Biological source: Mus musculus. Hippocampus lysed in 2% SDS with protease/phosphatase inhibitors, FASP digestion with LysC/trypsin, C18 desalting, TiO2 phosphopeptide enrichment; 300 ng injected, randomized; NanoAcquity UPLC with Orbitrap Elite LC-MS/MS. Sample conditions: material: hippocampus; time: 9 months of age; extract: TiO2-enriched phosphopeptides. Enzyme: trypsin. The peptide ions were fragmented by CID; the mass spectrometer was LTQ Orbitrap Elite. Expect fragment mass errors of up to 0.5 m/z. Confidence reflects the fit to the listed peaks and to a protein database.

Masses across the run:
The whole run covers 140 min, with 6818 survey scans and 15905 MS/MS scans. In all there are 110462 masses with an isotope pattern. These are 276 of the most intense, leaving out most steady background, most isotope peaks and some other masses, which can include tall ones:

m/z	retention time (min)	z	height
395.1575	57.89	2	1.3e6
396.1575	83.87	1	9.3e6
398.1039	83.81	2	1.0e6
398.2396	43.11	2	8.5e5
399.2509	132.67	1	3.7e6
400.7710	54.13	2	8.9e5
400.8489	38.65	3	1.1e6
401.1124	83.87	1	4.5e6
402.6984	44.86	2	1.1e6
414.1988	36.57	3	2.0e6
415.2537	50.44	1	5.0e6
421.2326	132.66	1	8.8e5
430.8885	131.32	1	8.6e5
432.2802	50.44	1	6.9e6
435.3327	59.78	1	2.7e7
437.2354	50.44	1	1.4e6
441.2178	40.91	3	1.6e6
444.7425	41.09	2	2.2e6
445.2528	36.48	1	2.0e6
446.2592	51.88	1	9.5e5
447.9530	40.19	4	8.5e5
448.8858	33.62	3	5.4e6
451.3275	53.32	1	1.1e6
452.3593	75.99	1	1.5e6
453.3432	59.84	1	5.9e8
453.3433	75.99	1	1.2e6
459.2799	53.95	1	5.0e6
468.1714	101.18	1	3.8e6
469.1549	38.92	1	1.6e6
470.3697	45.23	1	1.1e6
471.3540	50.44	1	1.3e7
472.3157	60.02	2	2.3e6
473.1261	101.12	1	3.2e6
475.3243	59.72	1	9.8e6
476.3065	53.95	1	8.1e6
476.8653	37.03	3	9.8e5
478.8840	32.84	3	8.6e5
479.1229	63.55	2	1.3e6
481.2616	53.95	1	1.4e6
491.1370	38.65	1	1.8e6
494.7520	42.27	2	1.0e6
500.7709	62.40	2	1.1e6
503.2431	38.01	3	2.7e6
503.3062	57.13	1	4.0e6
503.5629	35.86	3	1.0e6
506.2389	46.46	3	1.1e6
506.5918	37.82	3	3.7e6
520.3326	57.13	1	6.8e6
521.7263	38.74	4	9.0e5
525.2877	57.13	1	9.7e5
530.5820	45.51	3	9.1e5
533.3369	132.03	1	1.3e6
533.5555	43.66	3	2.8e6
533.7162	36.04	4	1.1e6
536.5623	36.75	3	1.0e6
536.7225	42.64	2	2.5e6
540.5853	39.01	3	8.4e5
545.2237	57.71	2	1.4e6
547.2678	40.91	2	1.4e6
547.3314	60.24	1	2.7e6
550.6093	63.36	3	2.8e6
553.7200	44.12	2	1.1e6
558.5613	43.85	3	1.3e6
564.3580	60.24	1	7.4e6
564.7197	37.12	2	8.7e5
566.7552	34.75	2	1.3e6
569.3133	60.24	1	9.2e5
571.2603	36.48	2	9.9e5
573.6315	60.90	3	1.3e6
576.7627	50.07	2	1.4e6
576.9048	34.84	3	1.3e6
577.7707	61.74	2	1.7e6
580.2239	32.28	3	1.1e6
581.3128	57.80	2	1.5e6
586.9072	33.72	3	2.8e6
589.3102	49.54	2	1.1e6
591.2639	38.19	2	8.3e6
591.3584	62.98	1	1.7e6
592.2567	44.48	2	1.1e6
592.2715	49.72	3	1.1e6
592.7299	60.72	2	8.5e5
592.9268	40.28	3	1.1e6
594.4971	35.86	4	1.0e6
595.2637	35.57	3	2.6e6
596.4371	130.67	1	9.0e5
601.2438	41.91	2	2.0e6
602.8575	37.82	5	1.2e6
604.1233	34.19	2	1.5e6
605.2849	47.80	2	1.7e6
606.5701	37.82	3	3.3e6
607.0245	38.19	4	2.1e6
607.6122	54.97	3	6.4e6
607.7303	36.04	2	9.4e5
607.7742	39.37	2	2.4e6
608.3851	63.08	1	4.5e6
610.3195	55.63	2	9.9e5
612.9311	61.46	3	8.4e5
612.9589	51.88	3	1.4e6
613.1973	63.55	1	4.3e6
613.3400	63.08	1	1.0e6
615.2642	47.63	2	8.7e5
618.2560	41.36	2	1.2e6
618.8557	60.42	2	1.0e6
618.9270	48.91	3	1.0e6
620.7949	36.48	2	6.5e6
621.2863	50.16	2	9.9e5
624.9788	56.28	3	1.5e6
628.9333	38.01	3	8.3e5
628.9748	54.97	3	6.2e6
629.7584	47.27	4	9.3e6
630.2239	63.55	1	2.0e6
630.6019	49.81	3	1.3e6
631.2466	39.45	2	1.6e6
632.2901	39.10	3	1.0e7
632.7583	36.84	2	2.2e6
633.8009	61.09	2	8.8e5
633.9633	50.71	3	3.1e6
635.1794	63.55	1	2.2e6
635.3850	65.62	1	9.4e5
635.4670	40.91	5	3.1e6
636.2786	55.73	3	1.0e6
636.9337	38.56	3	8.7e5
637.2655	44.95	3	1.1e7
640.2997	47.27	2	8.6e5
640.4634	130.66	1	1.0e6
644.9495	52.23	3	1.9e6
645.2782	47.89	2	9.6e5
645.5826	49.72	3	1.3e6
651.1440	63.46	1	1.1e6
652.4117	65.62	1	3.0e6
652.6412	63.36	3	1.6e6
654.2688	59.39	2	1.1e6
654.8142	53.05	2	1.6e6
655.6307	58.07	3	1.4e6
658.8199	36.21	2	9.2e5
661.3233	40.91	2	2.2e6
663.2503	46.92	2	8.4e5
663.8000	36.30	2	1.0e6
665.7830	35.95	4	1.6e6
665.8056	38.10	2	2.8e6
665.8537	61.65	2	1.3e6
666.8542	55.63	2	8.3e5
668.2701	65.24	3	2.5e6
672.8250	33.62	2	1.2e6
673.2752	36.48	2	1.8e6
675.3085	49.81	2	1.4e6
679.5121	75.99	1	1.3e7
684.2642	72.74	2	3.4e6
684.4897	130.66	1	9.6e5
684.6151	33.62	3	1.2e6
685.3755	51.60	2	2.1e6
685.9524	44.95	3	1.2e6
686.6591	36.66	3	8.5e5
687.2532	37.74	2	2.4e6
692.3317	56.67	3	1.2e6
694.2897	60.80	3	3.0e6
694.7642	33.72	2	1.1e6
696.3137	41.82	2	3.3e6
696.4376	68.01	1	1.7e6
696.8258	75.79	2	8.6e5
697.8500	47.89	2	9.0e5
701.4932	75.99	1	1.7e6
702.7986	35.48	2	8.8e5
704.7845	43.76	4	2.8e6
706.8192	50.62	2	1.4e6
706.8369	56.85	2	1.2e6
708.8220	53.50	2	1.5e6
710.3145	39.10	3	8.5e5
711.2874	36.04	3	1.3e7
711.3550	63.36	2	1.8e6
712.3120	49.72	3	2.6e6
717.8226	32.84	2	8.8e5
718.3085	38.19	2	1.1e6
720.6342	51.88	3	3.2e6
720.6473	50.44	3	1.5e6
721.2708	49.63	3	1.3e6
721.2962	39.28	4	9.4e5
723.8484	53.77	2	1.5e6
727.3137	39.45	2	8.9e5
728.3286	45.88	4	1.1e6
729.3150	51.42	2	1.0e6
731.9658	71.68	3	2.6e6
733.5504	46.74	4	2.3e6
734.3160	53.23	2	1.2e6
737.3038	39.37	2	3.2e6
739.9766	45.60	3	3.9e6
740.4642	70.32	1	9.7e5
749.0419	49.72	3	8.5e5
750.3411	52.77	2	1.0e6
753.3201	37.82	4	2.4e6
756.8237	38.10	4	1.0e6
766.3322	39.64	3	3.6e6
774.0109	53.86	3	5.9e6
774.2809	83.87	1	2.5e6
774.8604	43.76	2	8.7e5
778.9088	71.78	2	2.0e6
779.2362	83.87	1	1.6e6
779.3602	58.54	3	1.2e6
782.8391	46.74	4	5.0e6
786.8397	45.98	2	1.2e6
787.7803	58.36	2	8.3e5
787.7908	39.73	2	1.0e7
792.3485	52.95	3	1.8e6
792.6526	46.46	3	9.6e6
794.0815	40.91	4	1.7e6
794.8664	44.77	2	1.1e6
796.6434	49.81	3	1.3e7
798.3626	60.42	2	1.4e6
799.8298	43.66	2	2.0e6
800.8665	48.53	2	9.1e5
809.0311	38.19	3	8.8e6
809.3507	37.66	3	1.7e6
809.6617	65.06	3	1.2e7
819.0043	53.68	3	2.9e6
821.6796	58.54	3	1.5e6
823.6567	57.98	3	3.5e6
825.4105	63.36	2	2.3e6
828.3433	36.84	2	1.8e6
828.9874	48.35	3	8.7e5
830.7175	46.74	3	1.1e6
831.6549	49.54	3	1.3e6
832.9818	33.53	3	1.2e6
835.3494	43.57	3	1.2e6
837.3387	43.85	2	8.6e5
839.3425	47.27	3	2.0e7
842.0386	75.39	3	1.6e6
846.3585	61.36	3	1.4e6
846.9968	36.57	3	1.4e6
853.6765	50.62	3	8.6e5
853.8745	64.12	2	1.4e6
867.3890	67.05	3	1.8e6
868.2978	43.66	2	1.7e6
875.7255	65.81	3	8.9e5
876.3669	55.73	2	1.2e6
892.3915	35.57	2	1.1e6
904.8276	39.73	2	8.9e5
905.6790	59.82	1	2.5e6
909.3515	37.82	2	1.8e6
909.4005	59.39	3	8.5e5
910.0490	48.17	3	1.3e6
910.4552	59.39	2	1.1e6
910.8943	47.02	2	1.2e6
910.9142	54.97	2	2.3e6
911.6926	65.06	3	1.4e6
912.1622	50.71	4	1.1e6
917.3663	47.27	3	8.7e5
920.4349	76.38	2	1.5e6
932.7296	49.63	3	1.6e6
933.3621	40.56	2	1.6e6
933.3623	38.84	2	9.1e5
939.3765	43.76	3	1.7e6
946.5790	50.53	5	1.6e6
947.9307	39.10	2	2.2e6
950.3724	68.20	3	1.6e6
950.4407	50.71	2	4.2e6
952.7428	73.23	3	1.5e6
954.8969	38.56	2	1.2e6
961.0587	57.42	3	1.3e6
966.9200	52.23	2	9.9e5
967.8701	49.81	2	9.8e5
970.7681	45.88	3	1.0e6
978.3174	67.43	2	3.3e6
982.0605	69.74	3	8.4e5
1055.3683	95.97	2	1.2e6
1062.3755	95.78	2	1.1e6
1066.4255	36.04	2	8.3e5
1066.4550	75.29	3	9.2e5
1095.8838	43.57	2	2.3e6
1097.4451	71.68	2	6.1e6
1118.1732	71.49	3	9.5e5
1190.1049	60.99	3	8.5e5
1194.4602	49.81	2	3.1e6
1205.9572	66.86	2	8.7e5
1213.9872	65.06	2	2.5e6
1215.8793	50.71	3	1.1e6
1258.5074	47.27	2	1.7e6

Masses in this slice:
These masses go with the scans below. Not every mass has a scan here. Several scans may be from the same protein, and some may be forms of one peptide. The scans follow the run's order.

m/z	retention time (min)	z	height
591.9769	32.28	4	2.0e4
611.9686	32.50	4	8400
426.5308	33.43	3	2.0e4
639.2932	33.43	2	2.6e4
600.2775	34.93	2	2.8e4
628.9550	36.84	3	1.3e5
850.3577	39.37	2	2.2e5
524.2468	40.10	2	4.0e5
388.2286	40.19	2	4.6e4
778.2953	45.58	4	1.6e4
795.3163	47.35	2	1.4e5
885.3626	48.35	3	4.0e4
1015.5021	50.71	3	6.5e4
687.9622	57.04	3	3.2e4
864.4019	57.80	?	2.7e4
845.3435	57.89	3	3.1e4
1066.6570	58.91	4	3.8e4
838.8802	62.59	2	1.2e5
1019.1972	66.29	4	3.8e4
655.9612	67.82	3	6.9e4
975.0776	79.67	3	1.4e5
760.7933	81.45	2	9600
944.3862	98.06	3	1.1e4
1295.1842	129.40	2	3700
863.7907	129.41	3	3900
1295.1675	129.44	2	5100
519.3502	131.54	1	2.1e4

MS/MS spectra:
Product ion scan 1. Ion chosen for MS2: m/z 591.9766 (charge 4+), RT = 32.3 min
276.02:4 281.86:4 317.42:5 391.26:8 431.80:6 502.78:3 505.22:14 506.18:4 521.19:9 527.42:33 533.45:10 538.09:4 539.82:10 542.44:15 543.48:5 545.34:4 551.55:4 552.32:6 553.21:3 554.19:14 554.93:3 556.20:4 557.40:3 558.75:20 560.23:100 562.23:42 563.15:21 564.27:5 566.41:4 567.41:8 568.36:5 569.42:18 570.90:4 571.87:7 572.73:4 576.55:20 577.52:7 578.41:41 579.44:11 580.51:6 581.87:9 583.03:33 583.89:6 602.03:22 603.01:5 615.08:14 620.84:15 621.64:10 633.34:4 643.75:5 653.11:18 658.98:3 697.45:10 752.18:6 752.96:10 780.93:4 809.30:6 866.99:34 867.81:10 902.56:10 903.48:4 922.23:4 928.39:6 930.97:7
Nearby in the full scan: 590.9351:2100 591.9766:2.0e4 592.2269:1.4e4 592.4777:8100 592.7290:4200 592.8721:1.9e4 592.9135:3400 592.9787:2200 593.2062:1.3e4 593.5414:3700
Peptide: DC[Carbamidomethyl]KEEENKS[Phospho]SSEGGDAGNDTR
Match confidence: toss-up
Close rivals: DC[Carbamidomethyl]KEEENKSS[Phospho]SEGGDAGNDTR (long shot); DC[Carbamidomethyl]KEEENKSSS[Phospho]EGGDAGNDTR (long shot)
Same sequence; the site is what is uncertain.
Labelled peaks (top candidate): 391.26 y(3)+, 505.22 y(4)+, 562.23 y(5)+, 633.34 y(6)+, 539.82 y(11)++, 583.03 y(12)++, 780.93 b(13)++, 521.19 b(13)+++, 809.30 b(14)++, 866.99 b(15)++, 578.41 b(15)+++, 902.56 b(16)++, 602.03 b(16)+++, 930.97 b(17)++, 697.45 y(19)+++ or b(19)+++, 506.18 y(4)+ 13C, 563.15 y(5)+ 13C

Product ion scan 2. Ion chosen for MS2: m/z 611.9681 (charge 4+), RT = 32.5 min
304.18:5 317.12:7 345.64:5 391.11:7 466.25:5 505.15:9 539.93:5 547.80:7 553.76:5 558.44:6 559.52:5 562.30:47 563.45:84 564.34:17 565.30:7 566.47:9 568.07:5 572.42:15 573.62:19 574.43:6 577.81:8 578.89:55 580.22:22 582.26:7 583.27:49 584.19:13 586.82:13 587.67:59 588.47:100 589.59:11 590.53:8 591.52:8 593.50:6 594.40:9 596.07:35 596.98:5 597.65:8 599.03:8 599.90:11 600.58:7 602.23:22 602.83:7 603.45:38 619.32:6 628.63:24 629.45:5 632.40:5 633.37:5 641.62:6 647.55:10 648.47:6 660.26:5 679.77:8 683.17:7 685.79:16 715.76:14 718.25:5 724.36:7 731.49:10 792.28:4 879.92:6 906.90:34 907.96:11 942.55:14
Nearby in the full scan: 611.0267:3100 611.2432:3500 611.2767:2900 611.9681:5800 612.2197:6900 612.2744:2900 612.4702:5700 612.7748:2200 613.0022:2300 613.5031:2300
Peptide: DC[Carbamidomethyl]KEEENKS[Phospho]S[Phospho]SEGGDAGNDTR
Match confidence: toss-up
Close rivals: DC[Carbamidomethyl]KEEENKS[Phospho]SS[Phospho]EGGDAGNDTR (long shot); DC[Carbamidomethyl]KEEENKSS[Phospho]S[Phospho]EGGDAGNDTR (long shot)
Same sequence; the site is what is uncertain.
Labelled peaks (top candidate): 391.11 y(3)+, 505.15 y(4)+, 562.30 y(5)+, 633.37 y(6)+, 539.93 y(11)++, 792.28 b(12)++, 906.90 b(15)++, 942.55 b(16)++, 628.63 b(16)+++, 685.79 b(18)+++, 596.07 b(16)-H3PO4+++, 587.67 precursor-H3PO4++++

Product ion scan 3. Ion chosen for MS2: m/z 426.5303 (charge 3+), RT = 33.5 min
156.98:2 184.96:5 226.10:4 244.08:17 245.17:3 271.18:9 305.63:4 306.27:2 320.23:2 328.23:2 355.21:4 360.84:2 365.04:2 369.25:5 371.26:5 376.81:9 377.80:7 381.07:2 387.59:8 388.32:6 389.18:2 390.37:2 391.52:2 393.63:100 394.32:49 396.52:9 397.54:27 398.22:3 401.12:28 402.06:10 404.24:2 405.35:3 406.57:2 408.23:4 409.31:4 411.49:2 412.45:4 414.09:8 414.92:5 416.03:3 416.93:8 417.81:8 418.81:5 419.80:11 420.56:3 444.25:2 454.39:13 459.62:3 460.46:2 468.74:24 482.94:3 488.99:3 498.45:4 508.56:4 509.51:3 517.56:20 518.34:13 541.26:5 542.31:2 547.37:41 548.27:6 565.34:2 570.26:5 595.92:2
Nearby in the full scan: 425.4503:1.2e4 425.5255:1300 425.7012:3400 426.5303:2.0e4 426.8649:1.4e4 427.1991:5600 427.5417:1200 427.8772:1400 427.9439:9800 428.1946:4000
Peptide: SPGEAKS[Phospho]PAEPK
Match confidence: near certain
Close rivals: none close
Labelled peaks: 244.08 y(2)+, 541.26 y(5)+, 271.18 y(5)++, 454.39 y(8)++, 547.37 y(10)++, 397.54 y(11)+++, 371.26 b(4)+, 570.26 b(6)+, 320.23 b(7)-H3PO4++, 404.24 b(9)-H3PO4++, 468.74 b(10)-H3PO4++, 517.56 b(11)-H3PO4++ or b(10)++, 393.63 precursor-H3PO4+++, 542.31 y(5)+ 13C

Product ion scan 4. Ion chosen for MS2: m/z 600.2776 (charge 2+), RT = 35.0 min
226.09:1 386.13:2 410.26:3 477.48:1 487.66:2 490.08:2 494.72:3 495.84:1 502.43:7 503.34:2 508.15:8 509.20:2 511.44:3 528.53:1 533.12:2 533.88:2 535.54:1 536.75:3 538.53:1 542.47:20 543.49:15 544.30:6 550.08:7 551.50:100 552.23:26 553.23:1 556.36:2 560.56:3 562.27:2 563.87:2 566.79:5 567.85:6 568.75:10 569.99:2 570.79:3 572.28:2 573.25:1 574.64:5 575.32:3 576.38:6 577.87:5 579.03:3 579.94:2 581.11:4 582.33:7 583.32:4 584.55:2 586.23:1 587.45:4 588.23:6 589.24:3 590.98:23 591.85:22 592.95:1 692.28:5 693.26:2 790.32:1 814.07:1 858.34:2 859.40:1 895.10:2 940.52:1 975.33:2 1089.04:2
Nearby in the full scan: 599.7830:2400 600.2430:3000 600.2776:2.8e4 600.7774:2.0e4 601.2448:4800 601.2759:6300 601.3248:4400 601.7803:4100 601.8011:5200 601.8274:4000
Peptide: IPAKTT[Phospho]PS[Phospho]PK
Match confidence: likely
Close rivals: IPAKT[Phospho]TPS[Phospho]PK (long shot)
Same sequence; the site is what is uncertain.
Labelled peaks (top candidate): 508.15 y(4)+, 511.44 b(5)+, 494.72 y(9)-H3PO4++, 858.34 b(8)-H3PO4+, 551.50 precursor-H3PO4++, 509.20 y(4)+ 13C, 859.40 b(8)-H3PO4+ 13C

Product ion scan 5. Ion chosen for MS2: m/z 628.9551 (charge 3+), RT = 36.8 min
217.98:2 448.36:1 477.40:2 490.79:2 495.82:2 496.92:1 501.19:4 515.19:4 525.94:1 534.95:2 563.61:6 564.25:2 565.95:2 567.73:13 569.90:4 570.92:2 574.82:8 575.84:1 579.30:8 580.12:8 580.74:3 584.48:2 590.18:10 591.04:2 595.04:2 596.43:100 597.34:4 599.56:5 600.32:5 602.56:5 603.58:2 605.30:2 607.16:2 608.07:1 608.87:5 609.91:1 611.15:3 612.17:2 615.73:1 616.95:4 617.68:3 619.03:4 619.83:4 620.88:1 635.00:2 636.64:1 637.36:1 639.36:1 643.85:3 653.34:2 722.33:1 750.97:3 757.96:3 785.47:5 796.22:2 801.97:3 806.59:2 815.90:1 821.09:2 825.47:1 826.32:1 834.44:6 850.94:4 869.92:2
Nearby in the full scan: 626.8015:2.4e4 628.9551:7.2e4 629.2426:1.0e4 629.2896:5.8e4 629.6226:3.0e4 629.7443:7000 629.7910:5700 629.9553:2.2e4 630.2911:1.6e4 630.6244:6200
Peptide: SPAEAKS[Phospho]PAAVKS[Phospho]PGEAK
Match confidence: very likely
Close rivals: S[Phospho]PAEAKSPAAVKS[Phospho]PGEAK (long shot)
Same sequence; the site is what is uncertain.
Labelled peaks (top candidate): 750.97 y(14)++, 834.44 b(16)++, 602.56 y(12)-H3PO4++, 801.97 y(16)-H3PO4++, 643.85 b(13)-H3PO4++, 785.47 b(16)-H3PO4++, 567.73 y(11)++ or y(16)+++, 596.43 precursor-H3PO4+++

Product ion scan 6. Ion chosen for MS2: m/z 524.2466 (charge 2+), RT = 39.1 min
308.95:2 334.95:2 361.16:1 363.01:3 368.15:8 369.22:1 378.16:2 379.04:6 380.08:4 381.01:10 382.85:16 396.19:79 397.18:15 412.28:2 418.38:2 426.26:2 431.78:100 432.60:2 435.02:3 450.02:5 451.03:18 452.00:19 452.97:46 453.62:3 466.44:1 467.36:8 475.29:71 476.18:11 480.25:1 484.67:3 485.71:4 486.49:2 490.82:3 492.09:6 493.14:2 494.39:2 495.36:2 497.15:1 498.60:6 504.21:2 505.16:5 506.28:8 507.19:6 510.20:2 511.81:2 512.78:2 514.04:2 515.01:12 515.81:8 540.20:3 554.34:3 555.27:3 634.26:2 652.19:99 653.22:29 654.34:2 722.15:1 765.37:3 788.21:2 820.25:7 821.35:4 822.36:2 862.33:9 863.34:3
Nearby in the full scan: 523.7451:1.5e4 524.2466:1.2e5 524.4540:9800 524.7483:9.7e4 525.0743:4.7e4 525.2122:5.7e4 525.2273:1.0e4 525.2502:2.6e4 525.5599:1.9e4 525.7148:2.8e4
Peptide: GGAPLPPSGS[Phospho]K
Match confidence: likely
Close rivals: GGAPLPPS[Phospho]GSK (long shot)
Same sequence; the site is what is uncertain.
Labelled peaks (top candidate): 555.27 y(5)+, 652.19 y(6)+, 765.37 y(7)+, 862.33 y(8)+, 431.78 y(8)++, 467.36 y(9)++, 396.19 b(5)+, 554.34 y(6)-H3PO4+, 634.26 y(6)-H2O+, 382.85 y(8)-H3PO4++, 378.16 b(5)-H2O+, 368.15 a(5)+, 475.29 precursor-H3PO4++, 515.01 precursor-H2O++, 397.18 b(5)+ 13C, 653.22 y(6)+ 13C, 863.34 y(8)+ 13C

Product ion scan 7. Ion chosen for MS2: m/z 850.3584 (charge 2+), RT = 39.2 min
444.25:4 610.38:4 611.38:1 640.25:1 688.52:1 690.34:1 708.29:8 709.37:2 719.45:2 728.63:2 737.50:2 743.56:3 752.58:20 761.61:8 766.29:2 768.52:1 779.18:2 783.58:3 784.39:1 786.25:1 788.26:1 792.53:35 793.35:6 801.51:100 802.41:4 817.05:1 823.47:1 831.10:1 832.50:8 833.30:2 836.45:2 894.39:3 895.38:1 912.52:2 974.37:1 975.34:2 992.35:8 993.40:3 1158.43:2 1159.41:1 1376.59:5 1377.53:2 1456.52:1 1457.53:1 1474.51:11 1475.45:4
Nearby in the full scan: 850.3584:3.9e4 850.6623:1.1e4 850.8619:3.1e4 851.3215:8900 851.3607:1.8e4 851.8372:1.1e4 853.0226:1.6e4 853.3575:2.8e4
Peptide: unknown

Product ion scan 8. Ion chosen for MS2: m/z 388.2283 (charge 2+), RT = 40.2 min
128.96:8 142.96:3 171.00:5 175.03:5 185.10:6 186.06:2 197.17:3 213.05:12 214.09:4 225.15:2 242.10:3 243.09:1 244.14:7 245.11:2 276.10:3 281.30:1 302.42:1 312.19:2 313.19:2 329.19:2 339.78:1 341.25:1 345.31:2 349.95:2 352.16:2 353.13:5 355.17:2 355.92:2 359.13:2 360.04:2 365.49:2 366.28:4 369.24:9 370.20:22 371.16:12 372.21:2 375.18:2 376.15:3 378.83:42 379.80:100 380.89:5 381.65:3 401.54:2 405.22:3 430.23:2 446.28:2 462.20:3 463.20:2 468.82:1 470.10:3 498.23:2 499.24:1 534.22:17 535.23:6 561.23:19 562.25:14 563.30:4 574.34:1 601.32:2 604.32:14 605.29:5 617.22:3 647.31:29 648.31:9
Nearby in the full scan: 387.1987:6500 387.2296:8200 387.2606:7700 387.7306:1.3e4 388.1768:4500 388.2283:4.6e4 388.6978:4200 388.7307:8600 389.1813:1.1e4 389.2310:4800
Peptide: unknown

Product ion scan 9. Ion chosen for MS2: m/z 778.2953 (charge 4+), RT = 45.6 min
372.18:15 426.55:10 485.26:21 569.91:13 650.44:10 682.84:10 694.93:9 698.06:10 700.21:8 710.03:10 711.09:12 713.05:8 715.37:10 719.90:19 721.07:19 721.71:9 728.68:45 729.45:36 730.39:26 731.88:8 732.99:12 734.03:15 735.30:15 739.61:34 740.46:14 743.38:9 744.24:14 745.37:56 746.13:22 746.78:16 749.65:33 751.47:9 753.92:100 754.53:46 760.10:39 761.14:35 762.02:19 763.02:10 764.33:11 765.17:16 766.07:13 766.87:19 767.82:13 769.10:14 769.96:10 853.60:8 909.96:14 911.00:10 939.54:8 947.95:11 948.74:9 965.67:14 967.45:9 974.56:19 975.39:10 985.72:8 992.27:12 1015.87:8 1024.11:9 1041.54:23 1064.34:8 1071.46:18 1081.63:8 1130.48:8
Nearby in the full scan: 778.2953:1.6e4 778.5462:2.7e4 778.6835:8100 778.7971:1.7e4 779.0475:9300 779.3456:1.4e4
Peptide: HNQGDS[Phospho]DDDVEEAHPMDGNDSDYDPKK
Match confidence: near certain
Close rivals: none close
Labelled peaks: 372.18 y(3)+, 650.44 y(5)+, 967.45 y(8)+, 569.91 y(10)++, 909.96 y(16)++, 974.56 y(17)++, 1024.11 y(18)++, 760.10 y(20)+++, 853.60 y(22)+++, 1064.34 b(9)+, 746.78 b(13)++, 753.92 precursor-H3PO4++++

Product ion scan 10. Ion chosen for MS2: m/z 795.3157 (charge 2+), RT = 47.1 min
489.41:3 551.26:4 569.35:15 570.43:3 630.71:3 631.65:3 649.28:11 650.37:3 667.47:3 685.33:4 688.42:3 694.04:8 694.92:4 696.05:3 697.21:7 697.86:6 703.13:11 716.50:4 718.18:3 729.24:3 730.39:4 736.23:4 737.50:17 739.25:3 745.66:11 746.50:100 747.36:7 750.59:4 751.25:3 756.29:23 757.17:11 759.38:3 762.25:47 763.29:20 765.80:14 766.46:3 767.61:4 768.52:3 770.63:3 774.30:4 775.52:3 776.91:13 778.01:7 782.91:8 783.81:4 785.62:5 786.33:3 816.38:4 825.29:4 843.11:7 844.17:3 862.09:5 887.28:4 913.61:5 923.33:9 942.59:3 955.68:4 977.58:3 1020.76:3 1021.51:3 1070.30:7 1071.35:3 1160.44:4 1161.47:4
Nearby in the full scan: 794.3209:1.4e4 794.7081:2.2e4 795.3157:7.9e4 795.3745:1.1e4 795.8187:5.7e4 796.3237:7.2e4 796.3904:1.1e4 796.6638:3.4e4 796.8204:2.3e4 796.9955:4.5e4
Peptide: ASAAEGSEAS[Phospho]PPS[Phospho]LR
Match confidence: very likely
Close rivals: none close
Labelled peaks: 649.28 y(5)+, 816.38 y(6)+, 887.28 y(7)+, 1160.44 y(10)+, 703.13 b(8)+, 774.30 b(9)+, 551.26 y(5)-H3PO4+, 685.33 b(8)-H2O+, 756.29 b(9)-H2O+, 923.33 b(10)-H2O+, 746.50 precursor-H3PO4++, 650.37 y(5)+ 13C, 757.17 b(9)-H2O+ 13C

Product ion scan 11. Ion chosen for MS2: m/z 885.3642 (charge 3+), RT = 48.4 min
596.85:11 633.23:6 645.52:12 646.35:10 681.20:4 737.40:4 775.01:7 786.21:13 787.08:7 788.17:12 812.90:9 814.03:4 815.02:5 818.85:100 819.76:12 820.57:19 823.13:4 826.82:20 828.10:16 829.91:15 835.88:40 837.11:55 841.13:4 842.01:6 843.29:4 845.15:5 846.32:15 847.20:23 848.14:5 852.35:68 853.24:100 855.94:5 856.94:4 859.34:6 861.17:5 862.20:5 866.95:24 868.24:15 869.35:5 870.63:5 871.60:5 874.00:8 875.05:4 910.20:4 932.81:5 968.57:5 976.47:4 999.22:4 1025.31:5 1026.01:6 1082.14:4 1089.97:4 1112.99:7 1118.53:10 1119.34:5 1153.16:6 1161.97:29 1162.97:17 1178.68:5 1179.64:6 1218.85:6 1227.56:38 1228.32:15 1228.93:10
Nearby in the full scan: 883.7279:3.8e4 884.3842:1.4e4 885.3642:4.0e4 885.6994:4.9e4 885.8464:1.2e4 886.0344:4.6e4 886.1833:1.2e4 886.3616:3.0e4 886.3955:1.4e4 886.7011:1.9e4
Peptide: TVMSGENADEASTAPGHPQDGS[Phospho]YPR
Match confidence: likely
Close rivals: TVMSGENADEAST[Phospho]APGHPQDGSYPR (long shot); TVMSGENADEAS[Phospho]TAPGHPQDGSYPR (long shot); TVMSGENADEASTAPGHPQDGSY[Phospho]PR (long shot)
Same sequence; the site is what is uncertain.
Labelled peaks (top candidate): 968.57 y(18)++, 1089.97 y(20)++, 1161.97 y(22)++, 1227.56 y(23)++, 818.85 y(23)+++, 976.47 y(19)-H3PO4++, 1112.99 y(22)-H3PO4++, 1178.68 y(23)-H3PO4++, 596.85 b(12)++ or y(11)-H3PO4++, 1118.53 y(21)++ or y(9)-H2O+

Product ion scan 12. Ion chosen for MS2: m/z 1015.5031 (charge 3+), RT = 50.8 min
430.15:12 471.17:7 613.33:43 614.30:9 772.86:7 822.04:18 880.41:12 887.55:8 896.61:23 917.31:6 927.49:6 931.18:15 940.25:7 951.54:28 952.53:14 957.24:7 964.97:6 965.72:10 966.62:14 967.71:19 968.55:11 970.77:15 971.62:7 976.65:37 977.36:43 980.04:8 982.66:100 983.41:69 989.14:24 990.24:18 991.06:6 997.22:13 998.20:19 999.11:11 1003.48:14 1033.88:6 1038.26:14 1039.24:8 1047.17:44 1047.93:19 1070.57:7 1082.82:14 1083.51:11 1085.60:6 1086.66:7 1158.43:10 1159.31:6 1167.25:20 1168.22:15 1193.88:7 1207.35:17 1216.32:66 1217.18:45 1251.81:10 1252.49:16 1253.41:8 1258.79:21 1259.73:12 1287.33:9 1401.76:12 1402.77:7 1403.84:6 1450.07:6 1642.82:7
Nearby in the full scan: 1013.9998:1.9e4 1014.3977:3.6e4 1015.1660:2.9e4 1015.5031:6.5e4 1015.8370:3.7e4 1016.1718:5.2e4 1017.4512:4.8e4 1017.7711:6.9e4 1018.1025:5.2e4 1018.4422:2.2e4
Peptide: KAEAAAAPAVAPGPAQPGHVS[Phospho]PTPATTSPGEK isolated at M+1
Match confidence: very likely
Close rivals: none close
Labelled peaks: 430.15 y(4)+, 1085.60 y(11)+, 1252.49 y(12)+, 1642.82 y(16)+, 822.04 y(16)++, 1047.17 y(21)++, 1082.82 y(22)++, 1216.32 y(25)++, 1251.81 y(26)++, 1287.33 y(27)++, 471.17 b(5)+, 613.33 b(7)+, 880.41 b(10)+, 951.54 b(11)+, 1401.76 b(16)+, 896.61 b(20)++, 1033.88 y(22)-H3PO4++, 931.18 b(21)-H3PO4++, 1258.79 b(28)-H3PO4++, 966.62 b(31)+++ or y(31)-H2O+++, 998.20 y(21)-H3PO4++ or y(20)++, 982.66 precursor-H3PO4+++, 614.30 b(7)+ 13C, 952.53 b(11)+ 13C, 1253.41 y(12)+ 13C, 1402.77 b(16)+ 13C

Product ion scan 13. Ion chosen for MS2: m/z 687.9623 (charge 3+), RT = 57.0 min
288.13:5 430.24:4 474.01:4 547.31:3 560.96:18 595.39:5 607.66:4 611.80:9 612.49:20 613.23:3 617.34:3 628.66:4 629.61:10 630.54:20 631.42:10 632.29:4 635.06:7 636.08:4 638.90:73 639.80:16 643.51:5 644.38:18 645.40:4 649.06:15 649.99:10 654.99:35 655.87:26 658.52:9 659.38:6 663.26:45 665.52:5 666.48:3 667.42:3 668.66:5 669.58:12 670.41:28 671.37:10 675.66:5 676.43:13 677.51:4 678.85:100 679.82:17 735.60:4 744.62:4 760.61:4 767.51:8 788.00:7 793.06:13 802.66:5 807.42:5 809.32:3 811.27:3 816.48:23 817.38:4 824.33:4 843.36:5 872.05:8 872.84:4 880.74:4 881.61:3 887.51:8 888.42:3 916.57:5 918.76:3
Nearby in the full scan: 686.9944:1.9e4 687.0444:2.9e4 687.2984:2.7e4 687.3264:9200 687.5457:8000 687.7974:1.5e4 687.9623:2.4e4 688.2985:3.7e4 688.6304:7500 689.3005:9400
Peptide: ASAAEGSEAS[Phospho]PPSLRS[Phospho]DLR isolated at M+1
Match confidence: toss-up
Close rivals: ASAAEGSEAS[Phospho]PPS[Phospho]LRSDLR isolated at M+1 (toss-up)
Same sequence; the site is what is uncertain.
Labelled peaks (top candidate): 288.13 y(2)+, 560.96 y(9)++, 644.38 y(10)++, 788.00 y(13)++, 816.48 y(14)++, 916.57 y(16)++, 430.24 b(5)+, 611.80 b(13)++, 887.51 b(17)++, 595.39 y(10)-H3PO4++, 767.51 y(14)-H3PO4++, 843.36 b(10)-H3PO4+, 654.99 precursor-H3PO4+++

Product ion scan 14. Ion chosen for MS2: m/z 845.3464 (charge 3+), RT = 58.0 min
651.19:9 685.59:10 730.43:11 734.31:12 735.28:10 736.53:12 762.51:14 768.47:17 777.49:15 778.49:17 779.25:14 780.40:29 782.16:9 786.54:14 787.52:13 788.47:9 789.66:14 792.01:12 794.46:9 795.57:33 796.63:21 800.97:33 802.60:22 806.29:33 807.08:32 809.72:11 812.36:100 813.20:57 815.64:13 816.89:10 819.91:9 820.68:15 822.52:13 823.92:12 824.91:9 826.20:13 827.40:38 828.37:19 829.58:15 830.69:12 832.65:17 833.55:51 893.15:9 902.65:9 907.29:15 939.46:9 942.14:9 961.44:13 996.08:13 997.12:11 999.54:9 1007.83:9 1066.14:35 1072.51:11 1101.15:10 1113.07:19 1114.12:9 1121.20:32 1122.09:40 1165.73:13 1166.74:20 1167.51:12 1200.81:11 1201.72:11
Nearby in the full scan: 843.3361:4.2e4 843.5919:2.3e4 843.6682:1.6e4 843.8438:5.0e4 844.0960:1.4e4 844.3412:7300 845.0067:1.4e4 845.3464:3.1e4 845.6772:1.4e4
Peptide: unassigned

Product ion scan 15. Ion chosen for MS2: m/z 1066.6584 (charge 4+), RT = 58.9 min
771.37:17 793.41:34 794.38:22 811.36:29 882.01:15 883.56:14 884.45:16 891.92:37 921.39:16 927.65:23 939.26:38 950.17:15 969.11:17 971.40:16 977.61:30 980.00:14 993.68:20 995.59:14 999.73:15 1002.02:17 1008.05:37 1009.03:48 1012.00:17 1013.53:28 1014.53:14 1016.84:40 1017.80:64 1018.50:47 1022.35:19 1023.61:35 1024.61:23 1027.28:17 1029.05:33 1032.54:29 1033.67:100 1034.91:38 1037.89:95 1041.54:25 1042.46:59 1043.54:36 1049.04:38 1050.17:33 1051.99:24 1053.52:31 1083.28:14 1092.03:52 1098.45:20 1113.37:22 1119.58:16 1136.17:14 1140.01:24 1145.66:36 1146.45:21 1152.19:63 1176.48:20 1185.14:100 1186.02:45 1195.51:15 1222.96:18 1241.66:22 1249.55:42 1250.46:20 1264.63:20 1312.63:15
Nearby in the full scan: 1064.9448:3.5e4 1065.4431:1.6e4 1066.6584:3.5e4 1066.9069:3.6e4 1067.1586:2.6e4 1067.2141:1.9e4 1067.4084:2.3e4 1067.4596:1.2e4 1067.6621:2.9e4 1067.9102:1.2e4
Peptide: FTGYQTIQQQSS[Phospho]SETEGEGGNTADAS[Phospho]S[Phospho]EEEGDRVEDGK
Match confidence: long shot
Close rivals: FTGYQTIQQQSSS[Phospho]ETEGEGGNTADAS[Phospho]S[Phospho]EEEGDRVEDGK (long shot); FTGYQTIQQQS[Phospho]SSETEGEGGNTADAS[Phospho]S[Phospho]EEEGDRVEDGK (long shot)
Same sequence; the site is what is uncertain.
Labelled peaks (top candidate): 1092.03 y(20)++, 1185.14 y(22)++, 1249.55 y(23)++, 811.36 b(7)+, 1195.51 b(10)+, 1098.45 b(20)++, 1241.66 b(23)++, 921.39 b(8)-H2O+, 1264.63 b(11)-H2O+, 939.26 y(26)+++ or b(8)+, 1042.46 precursor-H3PO4++++

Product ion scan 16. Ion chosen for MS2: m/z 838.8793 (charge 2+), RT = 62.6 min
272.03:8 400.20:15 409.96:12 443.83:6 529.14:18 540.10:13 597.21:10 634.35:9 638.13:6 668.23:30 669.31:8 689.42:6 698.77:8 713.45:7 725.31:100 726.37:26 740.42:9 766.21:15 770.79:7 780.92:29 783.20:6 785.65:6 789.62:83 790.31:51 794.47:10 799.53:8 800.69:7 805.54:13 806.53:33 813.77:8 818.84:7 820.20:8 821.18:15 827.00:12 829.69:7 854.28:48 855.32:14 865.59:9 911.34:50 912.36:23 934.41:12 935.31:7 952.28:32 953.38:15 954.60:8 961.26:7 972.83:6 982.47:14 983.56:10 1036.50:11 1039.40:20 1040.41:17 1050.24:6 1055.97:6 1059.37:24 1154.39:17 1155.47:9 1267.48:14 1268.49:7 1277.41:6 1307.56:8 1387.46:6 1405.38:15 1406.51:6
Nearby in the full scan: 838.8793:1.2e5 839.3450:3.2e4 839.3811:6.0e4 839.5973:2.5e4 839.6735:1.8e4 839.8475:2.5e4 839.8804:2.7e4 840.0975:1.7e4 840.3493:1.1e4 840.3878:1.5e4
Peptide: GES[Phospho]GEQGERGLKGHR
Match confidence: very likely
Close rivals: none close
Labelled peaks: 952.28 y(8)+, 540.10 b(5)+, 668.23 b(6)+, 725.31 b(7)+, 854.28 b(8)+, 806.53 y(7)-NH3+, 1050.24 b(10)-NH3+, 1267.48 b(13)-H3PO4+, 1039.40 a(10)+, 789.62 precursor-H3PO4++, 669.31 b(6)+ 13C, 726.37 b(7)+ 13C, 855.32 b(8)+ 13C, 953.38 y(8)+ 13C, 1268.49 b(13)-H3PO4+ 13C

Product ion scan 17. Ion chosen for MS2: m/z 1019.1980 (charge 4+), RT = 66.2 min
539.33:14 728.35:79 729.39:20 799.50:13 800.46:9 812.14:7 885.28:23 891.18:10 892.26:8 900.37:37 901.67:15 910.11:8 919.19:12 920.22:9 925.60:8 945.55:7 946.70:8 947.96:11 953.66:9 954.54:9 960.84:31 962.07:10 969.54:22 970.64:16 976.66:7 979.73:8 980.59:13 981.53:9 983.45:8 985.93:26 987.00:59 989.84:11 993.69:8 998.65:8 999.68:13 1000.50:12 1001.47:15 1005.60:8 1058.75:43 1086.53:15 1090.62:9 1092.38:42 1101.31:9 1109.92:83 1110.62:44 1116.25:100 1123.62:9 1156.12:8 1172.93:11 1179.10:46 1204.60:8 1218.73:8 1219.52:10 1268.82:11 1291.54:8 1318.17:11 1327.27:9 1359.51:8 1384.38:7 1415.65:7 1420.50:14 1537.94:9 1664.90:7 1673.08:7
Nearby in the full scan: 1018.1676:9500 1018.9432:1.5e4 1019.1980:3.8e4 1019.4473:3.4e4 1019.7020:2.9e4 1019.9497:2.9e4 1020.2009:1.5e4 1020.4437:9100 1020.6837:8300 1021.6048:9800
Peptide: ESPPQPPADDGAEEPGSETSDAKST[Phospho]PTAEDVTAPLVDER isolated at M+1
Match confidence: long shot
Close rivals: ESPPQPPADDGAEEPGSETSDAKS[Phospho]TPTAEDVTAPLVDER isolated at M+1 (long shot); ESPPQPPADDGAEEPGS[Phospho]ETSDAKSTPTAEDVTAPLVDER isolated at M+1 (long shot); ESPPQPPADDGAEEPGSETS[Phospho]DAKSTPTAEDVTAPLVDER isolated at M+1 (long shot)
Same sequence; the site is what is uncertain.
Labelled peaks (top candidate): 728.35 y(6)+, 799.50 y(7)+, 900.37 y(8)+, 999.68 y(9)+, 1327.27 y(25)++, 885.28 y(25)+++, 1090.62 y(31)+++, 1179.10 y(34)+++, 539.33 b(5)+, 919.19 b(9)+, 1291.54 b(13)+, 1420.50 b(14)+, 946.70 b(19)++, 989.84 b(20)++, 1318.17 y(25)-H2O++, 1537.94 b(30)++ or b(31)-H3PO4++, 729.39 y(6)+ 13C, 920.22 b(9)+ 13C

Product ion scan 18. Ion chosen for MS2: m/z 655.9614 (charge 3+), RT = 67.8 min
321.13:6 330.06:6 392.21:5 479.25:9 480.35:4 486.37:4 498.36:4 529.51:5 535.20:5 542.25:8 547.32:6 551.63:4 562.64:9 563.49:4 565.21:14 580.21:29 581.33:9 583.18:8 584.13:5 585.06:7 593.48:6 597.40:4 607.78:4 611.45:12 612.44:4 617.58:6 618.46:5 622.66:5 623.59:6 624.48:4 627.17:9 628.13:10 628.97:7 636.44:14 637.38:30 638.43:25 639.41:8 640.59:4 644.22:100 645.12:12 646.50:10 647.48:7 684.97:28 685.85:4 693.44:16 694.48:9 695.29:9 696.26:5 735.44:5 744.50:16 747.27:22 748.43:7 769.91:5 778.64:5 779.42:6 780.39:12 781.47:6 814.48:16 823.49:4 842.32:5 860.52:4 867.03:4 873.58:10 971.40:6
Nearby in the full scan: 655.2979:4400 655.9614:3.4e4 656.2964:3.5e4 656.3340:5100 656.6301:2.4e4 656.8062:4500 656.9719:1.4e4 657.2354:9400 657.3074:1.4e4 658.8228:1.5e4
Peptide: TTS[Phospho]PDLFESQSLTSASSK
Match confidence: likely
Close rivals: T[Phospho]TSPDLFESQSLTSASSK (long shot); TT[Phospho]SPDLFESQSLTSASSK (long shot)
Same sequence; the site is what is uncertain.
Labelled peaks (top candidate): 321.13 y(3)+, 392.21 y(4)+, 479.25 y(5)+, 580.21 y(6)+, 693.44 y(7)+, 780.39 y(8)+, 498.36 y(10)++, 562.64 y(11)++, 636.44 y(12)++, 842.32 b(7)+, 971.40 b(8)+, 637.38 b(11)++, 744.50 b(13)++, 684.97 b(12)-H2O++, 814.48 b(15)-H2O++, 581.33 y(6)+ 13C, 694.48 y(7)+ 13C, 781.47 y(8)+ 13C

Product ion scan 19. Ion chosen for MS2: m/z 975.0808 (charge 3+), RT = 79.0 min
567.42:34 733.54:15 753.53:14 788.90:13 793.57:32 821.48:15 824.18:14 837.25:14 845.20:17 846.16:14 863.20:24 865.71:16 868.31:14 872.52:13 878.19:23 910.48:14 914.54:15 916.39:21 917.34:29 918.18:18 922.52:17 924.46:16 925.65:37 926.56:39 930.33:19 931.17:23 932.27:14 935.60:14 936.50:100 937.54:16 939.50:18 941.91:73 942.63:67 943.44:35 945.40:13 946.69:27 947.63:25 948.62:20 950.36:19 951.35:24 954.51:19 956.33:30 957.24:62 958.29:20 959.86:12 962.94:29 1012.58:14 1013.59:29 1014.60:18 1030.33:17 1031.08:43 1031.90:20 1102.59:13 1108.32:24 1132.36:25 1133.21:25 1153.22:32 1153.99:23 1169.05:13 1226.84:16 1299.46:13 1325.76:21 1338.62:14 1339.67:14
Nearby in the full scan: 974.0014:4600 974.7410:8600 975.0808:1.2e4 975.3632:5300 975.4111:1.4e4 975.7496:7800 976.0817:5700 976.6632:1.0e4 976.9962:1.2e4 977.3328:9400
Peptide: no confident match

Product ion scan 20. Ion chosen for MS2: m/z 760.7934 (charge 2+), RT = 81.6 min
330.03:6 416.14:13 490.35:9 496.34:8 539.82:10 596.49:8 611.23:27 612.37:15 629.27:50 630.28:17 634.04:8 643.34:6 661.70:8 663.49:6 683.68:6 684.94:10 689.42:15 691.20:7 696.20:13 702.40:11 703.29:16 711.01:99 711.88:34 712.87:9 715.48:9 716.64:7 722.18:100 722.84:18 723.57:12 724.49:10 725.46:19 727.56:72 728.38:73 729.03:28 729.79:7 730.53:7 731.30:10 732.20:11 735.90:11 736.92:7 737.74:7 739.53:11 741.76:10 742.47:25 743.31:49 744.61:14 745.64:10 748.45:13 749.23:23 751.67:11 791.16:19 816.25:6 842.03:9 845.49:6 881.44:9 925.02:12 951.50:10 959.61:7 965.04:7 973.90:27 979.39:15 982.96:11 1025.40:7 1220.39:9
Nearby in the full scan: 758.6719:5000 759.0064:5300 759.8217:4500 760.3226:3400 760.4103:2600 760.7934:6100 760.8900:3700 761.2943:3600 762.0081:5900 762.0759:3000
Peptide: MFGS[Phospho]NLDLM[Oxidation]DPGQ
Match confidence: likely
Close rivals: M[Oxidation]FGS[Phospho]NLDLMDPGQ (long shot)
Same sequence; the site is what is uncertain.
Labelled peaks (top candidate): 416.14 y(4)+, 791.16 y(7)+, 845.49 b(7)+, 1220.39 b(10)+, 751.67 precursor-H2O++

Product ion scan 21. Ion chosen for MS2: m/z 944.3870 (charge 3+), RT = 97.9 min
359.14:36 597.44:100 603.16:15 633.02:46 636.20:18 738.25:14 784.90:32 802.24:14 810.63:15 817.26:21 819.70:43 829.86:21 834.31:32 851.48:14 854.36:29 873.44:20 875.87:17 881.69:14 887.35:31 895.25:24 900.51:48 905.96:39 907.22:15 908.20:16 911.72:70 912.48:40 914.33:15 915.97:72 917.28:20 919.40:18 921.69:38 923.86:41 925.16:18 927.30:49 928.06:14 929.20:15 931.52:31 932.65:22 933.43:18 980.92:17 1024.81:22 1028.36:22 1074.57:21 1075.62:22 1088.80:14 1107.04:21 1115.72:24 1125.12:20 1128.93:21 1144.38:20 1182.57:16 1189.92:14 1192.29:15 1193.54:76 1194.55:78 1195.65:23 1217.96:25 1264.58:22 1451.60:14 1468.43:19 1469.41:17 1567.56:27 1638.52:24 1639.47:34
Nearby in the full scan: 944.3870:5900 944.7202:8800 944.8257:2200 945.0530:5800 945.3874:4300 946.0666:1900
Peptide: [Gln->pyro-Glu]-QIT[Phospho]QEDDDSDEEVAPENFFSLPDK
Match confidence: long shot
Close rivals: [Gln->pyro-Glu]-QITQEDDDS[Phospho]DEEVAPENFFSLPDK (long shot)
Same sequence; the site is what is uncertain.
Labelled peaks (top candidate): 359.14 y(3)+, 1193.54 y(10)+, 597.44 y(10)++, 1264.58 y(11)+, 633.02 y(11)++, 1468.43 b(12)+, 1567.56 b(13)+, 1638.52 b(14)+, 819.70 b(14)++, 1192.29 b(10)-H2O+, 923.86 b(16)-H2O++, 980.92 b(17)-H2O++, 911.72 precursor-H3PO4+++, 1469.41 b(12)+ 13C

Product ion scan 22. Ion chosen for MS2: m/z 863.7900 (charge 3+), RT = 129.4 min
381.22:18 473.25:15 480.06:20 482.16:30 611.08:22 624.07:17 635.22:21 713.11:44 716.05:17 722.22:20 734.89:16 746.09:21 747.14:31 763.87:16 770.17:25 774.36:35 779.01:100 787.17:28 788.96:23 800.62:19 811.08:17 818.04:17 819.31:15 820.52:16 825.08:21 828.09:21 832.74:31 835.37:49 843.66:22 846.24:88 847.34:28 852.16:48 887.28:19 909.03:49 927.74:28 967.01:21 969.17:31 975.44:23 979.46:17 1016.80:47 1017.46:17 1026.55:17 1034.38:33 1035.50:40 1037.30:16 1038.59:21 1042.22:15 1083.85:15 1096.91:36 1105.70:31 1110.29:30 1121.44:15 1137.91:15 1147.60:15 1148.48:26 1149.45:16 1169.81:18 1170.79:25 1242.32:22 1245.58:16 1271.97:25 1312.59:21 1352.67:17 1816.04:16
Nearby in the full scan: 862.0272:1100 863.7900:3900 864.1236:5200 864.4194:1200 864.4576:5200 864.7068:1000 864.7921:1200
Peptide: YTQEIFSFLISLIFIYETFSK
Match confidence: near certain
Close rivals: none close
Labelled peaks: 381.22 y(3)+, 482.16 y(4)+, 611.08 y(5)+, 774.36 y(6)+, 887.28 y(7)+, 1034.38 y(8)+, 1147.60 y(9)+, 635.22 b(5)+, 852.16 b(14)++, 1816.04 b(15)+, 1017.46 y(8)-NH3+, 969.17 y(16)-H2O++, 713.11 b(12)-H2O++, 1169.81 b(19)-H2O++

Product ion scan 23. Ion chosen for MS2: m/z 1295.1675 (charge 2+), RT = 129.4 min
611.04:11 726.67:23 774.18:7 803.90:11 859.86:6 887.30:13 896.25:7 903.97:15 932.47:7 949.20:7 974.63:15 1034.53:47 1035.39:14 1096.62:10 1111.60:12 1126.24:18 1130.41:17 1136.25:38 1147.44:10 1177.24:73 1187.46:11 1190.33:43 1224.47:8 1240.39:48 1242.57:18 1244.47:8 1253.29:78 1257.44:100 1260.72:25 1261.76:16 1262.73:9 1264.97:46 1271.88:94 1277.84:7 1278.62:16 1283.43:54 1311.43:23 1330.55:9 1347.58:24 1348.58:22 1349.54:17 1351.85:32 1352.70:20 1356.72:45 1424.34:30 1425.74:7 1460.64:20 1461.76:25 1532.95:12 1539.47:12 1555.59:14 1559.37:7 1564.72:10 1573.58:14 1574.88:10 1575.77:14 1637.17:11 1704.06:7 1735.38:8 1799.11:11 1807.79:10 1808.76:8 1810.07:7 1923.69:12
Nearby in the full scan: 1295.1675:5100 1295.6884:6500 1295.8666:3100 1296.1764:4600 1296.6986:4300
Same neutral mass as scan 22, at another charge and at about the same time. Shared peaks include scan 22's y(5)+, y(6)+, y(7)+, y(8)+ and y(9)+.
Peptide: YTQEIFSFLISLIFIYETFSK
Match confidence: very likely
Close rivals: none close
Labelled peaks: 611.04 y(5)+, 774.18 y(6)+, 887.30 y(7)+, 1034.53 y(8)+, 1147.44 y(9)+, 1260.72 y(10)+, 1347.58 y(11)+, 1460.64 y(12)+, 1807.79 y(15)+, 1242.57 b(10)+, 1555.59 b(13)+, 1330.55 y(11)-NH3+, 1704.06 y(14)-NH3+, 1111.60 b(9)-H2O+, 1224.47 b(10)-H2O+, 1425.74 b(12)-NH3+, 1035.39 y(8)+ 13C, 1261.76 y(10)+ 13C, 1348.58 y(11)+ 13C, 1808.76 y(15)+ 13C

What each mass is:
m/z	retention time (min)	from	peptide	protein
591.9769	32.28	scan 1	DC[Carbamidomethyl]KEEENKS[Phospho]SSEGGDAGNDTR (site uncertain)	Hdgfl3
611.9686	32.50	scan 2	DC[Carbamidomethyl]KEEENKS[Phospho]S[Phospho]SEGGDAGNDTR (site uncertain)	Hdgfl3
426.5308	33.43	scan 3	SPGEAKS[Phospho]PAEPK	Nefh
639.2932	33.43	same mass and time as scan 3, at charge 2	SPGEAKS[Phospho]PAEPK	Nefh
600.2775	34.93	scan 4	IPAKTT[Phospho]PS[Phospho]PK (site uncertain)	Mapt
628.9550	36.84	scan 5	SPAEAKS[Phospho]PAAVKS[Phospho]PGEAK (site uncertain)	Nefh
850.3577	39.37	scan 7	unassigned	-
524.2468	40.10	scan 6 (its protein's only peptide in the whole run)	GGAPLPPSGS[Phospho]K (site uncertain)	Slc32a1 (rests on one peptide)
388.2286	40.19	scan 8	unassigned	-
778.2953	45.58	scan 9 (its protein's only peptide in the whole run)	HNQGDS[Phospho]DDDVEEAHPMDGNDSDYDPKK	Rcor3 (rests on one peptide)
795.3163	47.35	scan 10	ASAAEGSEAS[Phospho]PPS[Phospho]LR	Kbtbd11
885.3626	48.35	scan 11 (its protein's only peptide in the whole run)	TVMSGENADEASTAPGHPQDGS[Phospho]YPR (site uncertain)	Kcna1 (rests on one peptide)
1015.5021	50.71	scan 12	KAEAAAAPAVAPGPAQPGHVS[Phospho]PTPATTSPGEK isolated at M+1	Numbl
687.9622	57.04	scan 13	ASAAEGSEAS[Phospho]PPSLRS[Phospho]DLR isolated at M+1 (site uncertain)	Kbtbd11
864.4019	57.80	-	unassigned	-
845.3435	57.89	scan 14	unassigned	-
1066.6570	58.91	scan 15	FTGYQTIQQQSS[Phospho]SETEGEGGNTADAS[Phospho]S[Phospho]EEEGDRVEDGK (only a guess)	Hdgfl3, if the peptide is right
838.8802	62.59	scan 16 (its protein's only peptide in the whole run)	GES[Phospho]GEQGERGLKGHR	Col2a1 (rests on one peptide)
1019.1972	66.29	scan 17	ESPPQPPADDGAEEPGSETSDAKST[Phospho]PTAEDVTAPLVDER isolated at M+1 (only a guess)	Mapt, if the peptide is right
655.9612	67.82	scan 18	TTS[Phospho]PDLFESQSLTSASSK (site uncertain)	Epn2
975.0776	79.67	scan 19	unassigned	-
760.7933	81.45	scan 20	MFGS[Phospho]NLDLM[Oxidation]DPGQ (site uncertain)	Prkar2a
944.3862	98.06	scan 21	[Gln->pyro-Glu]-QIT[Phospho]QEDDDSDEEVAPENFFSLPDK (only a guess)	Prcc, if the peptide is right
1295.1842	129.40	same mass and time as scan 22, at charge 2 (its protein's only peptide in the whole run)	YTQEIFSFLISLIFIYETFSK	Slc4a1 (rests on one peptide)
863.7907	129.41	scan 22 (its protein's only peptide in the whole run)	YTQEIFSFLISLIFIYETFSK	Slc4a1 (rests on one peptide)
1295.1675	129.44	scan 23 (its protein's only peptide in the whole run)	YTQEIFSFLISLIFIYETFSK	Slc4a1 (rests on one peptide)
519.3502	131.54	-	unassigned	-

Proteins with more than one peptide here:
- Scans 3 and 5: 2 peptides of Neurofilament heavy polypeptide (Nefh, P19246). These scans cover residues 553-564 and 727-744 of its 1090 residues.
- Scans 10 and 13: 2 peptides of Kelch repeat and BTB domain-containing protein 11 (Kbtbd11, Q8BNW9). These scans cover residues 61-79 of its 633 residues.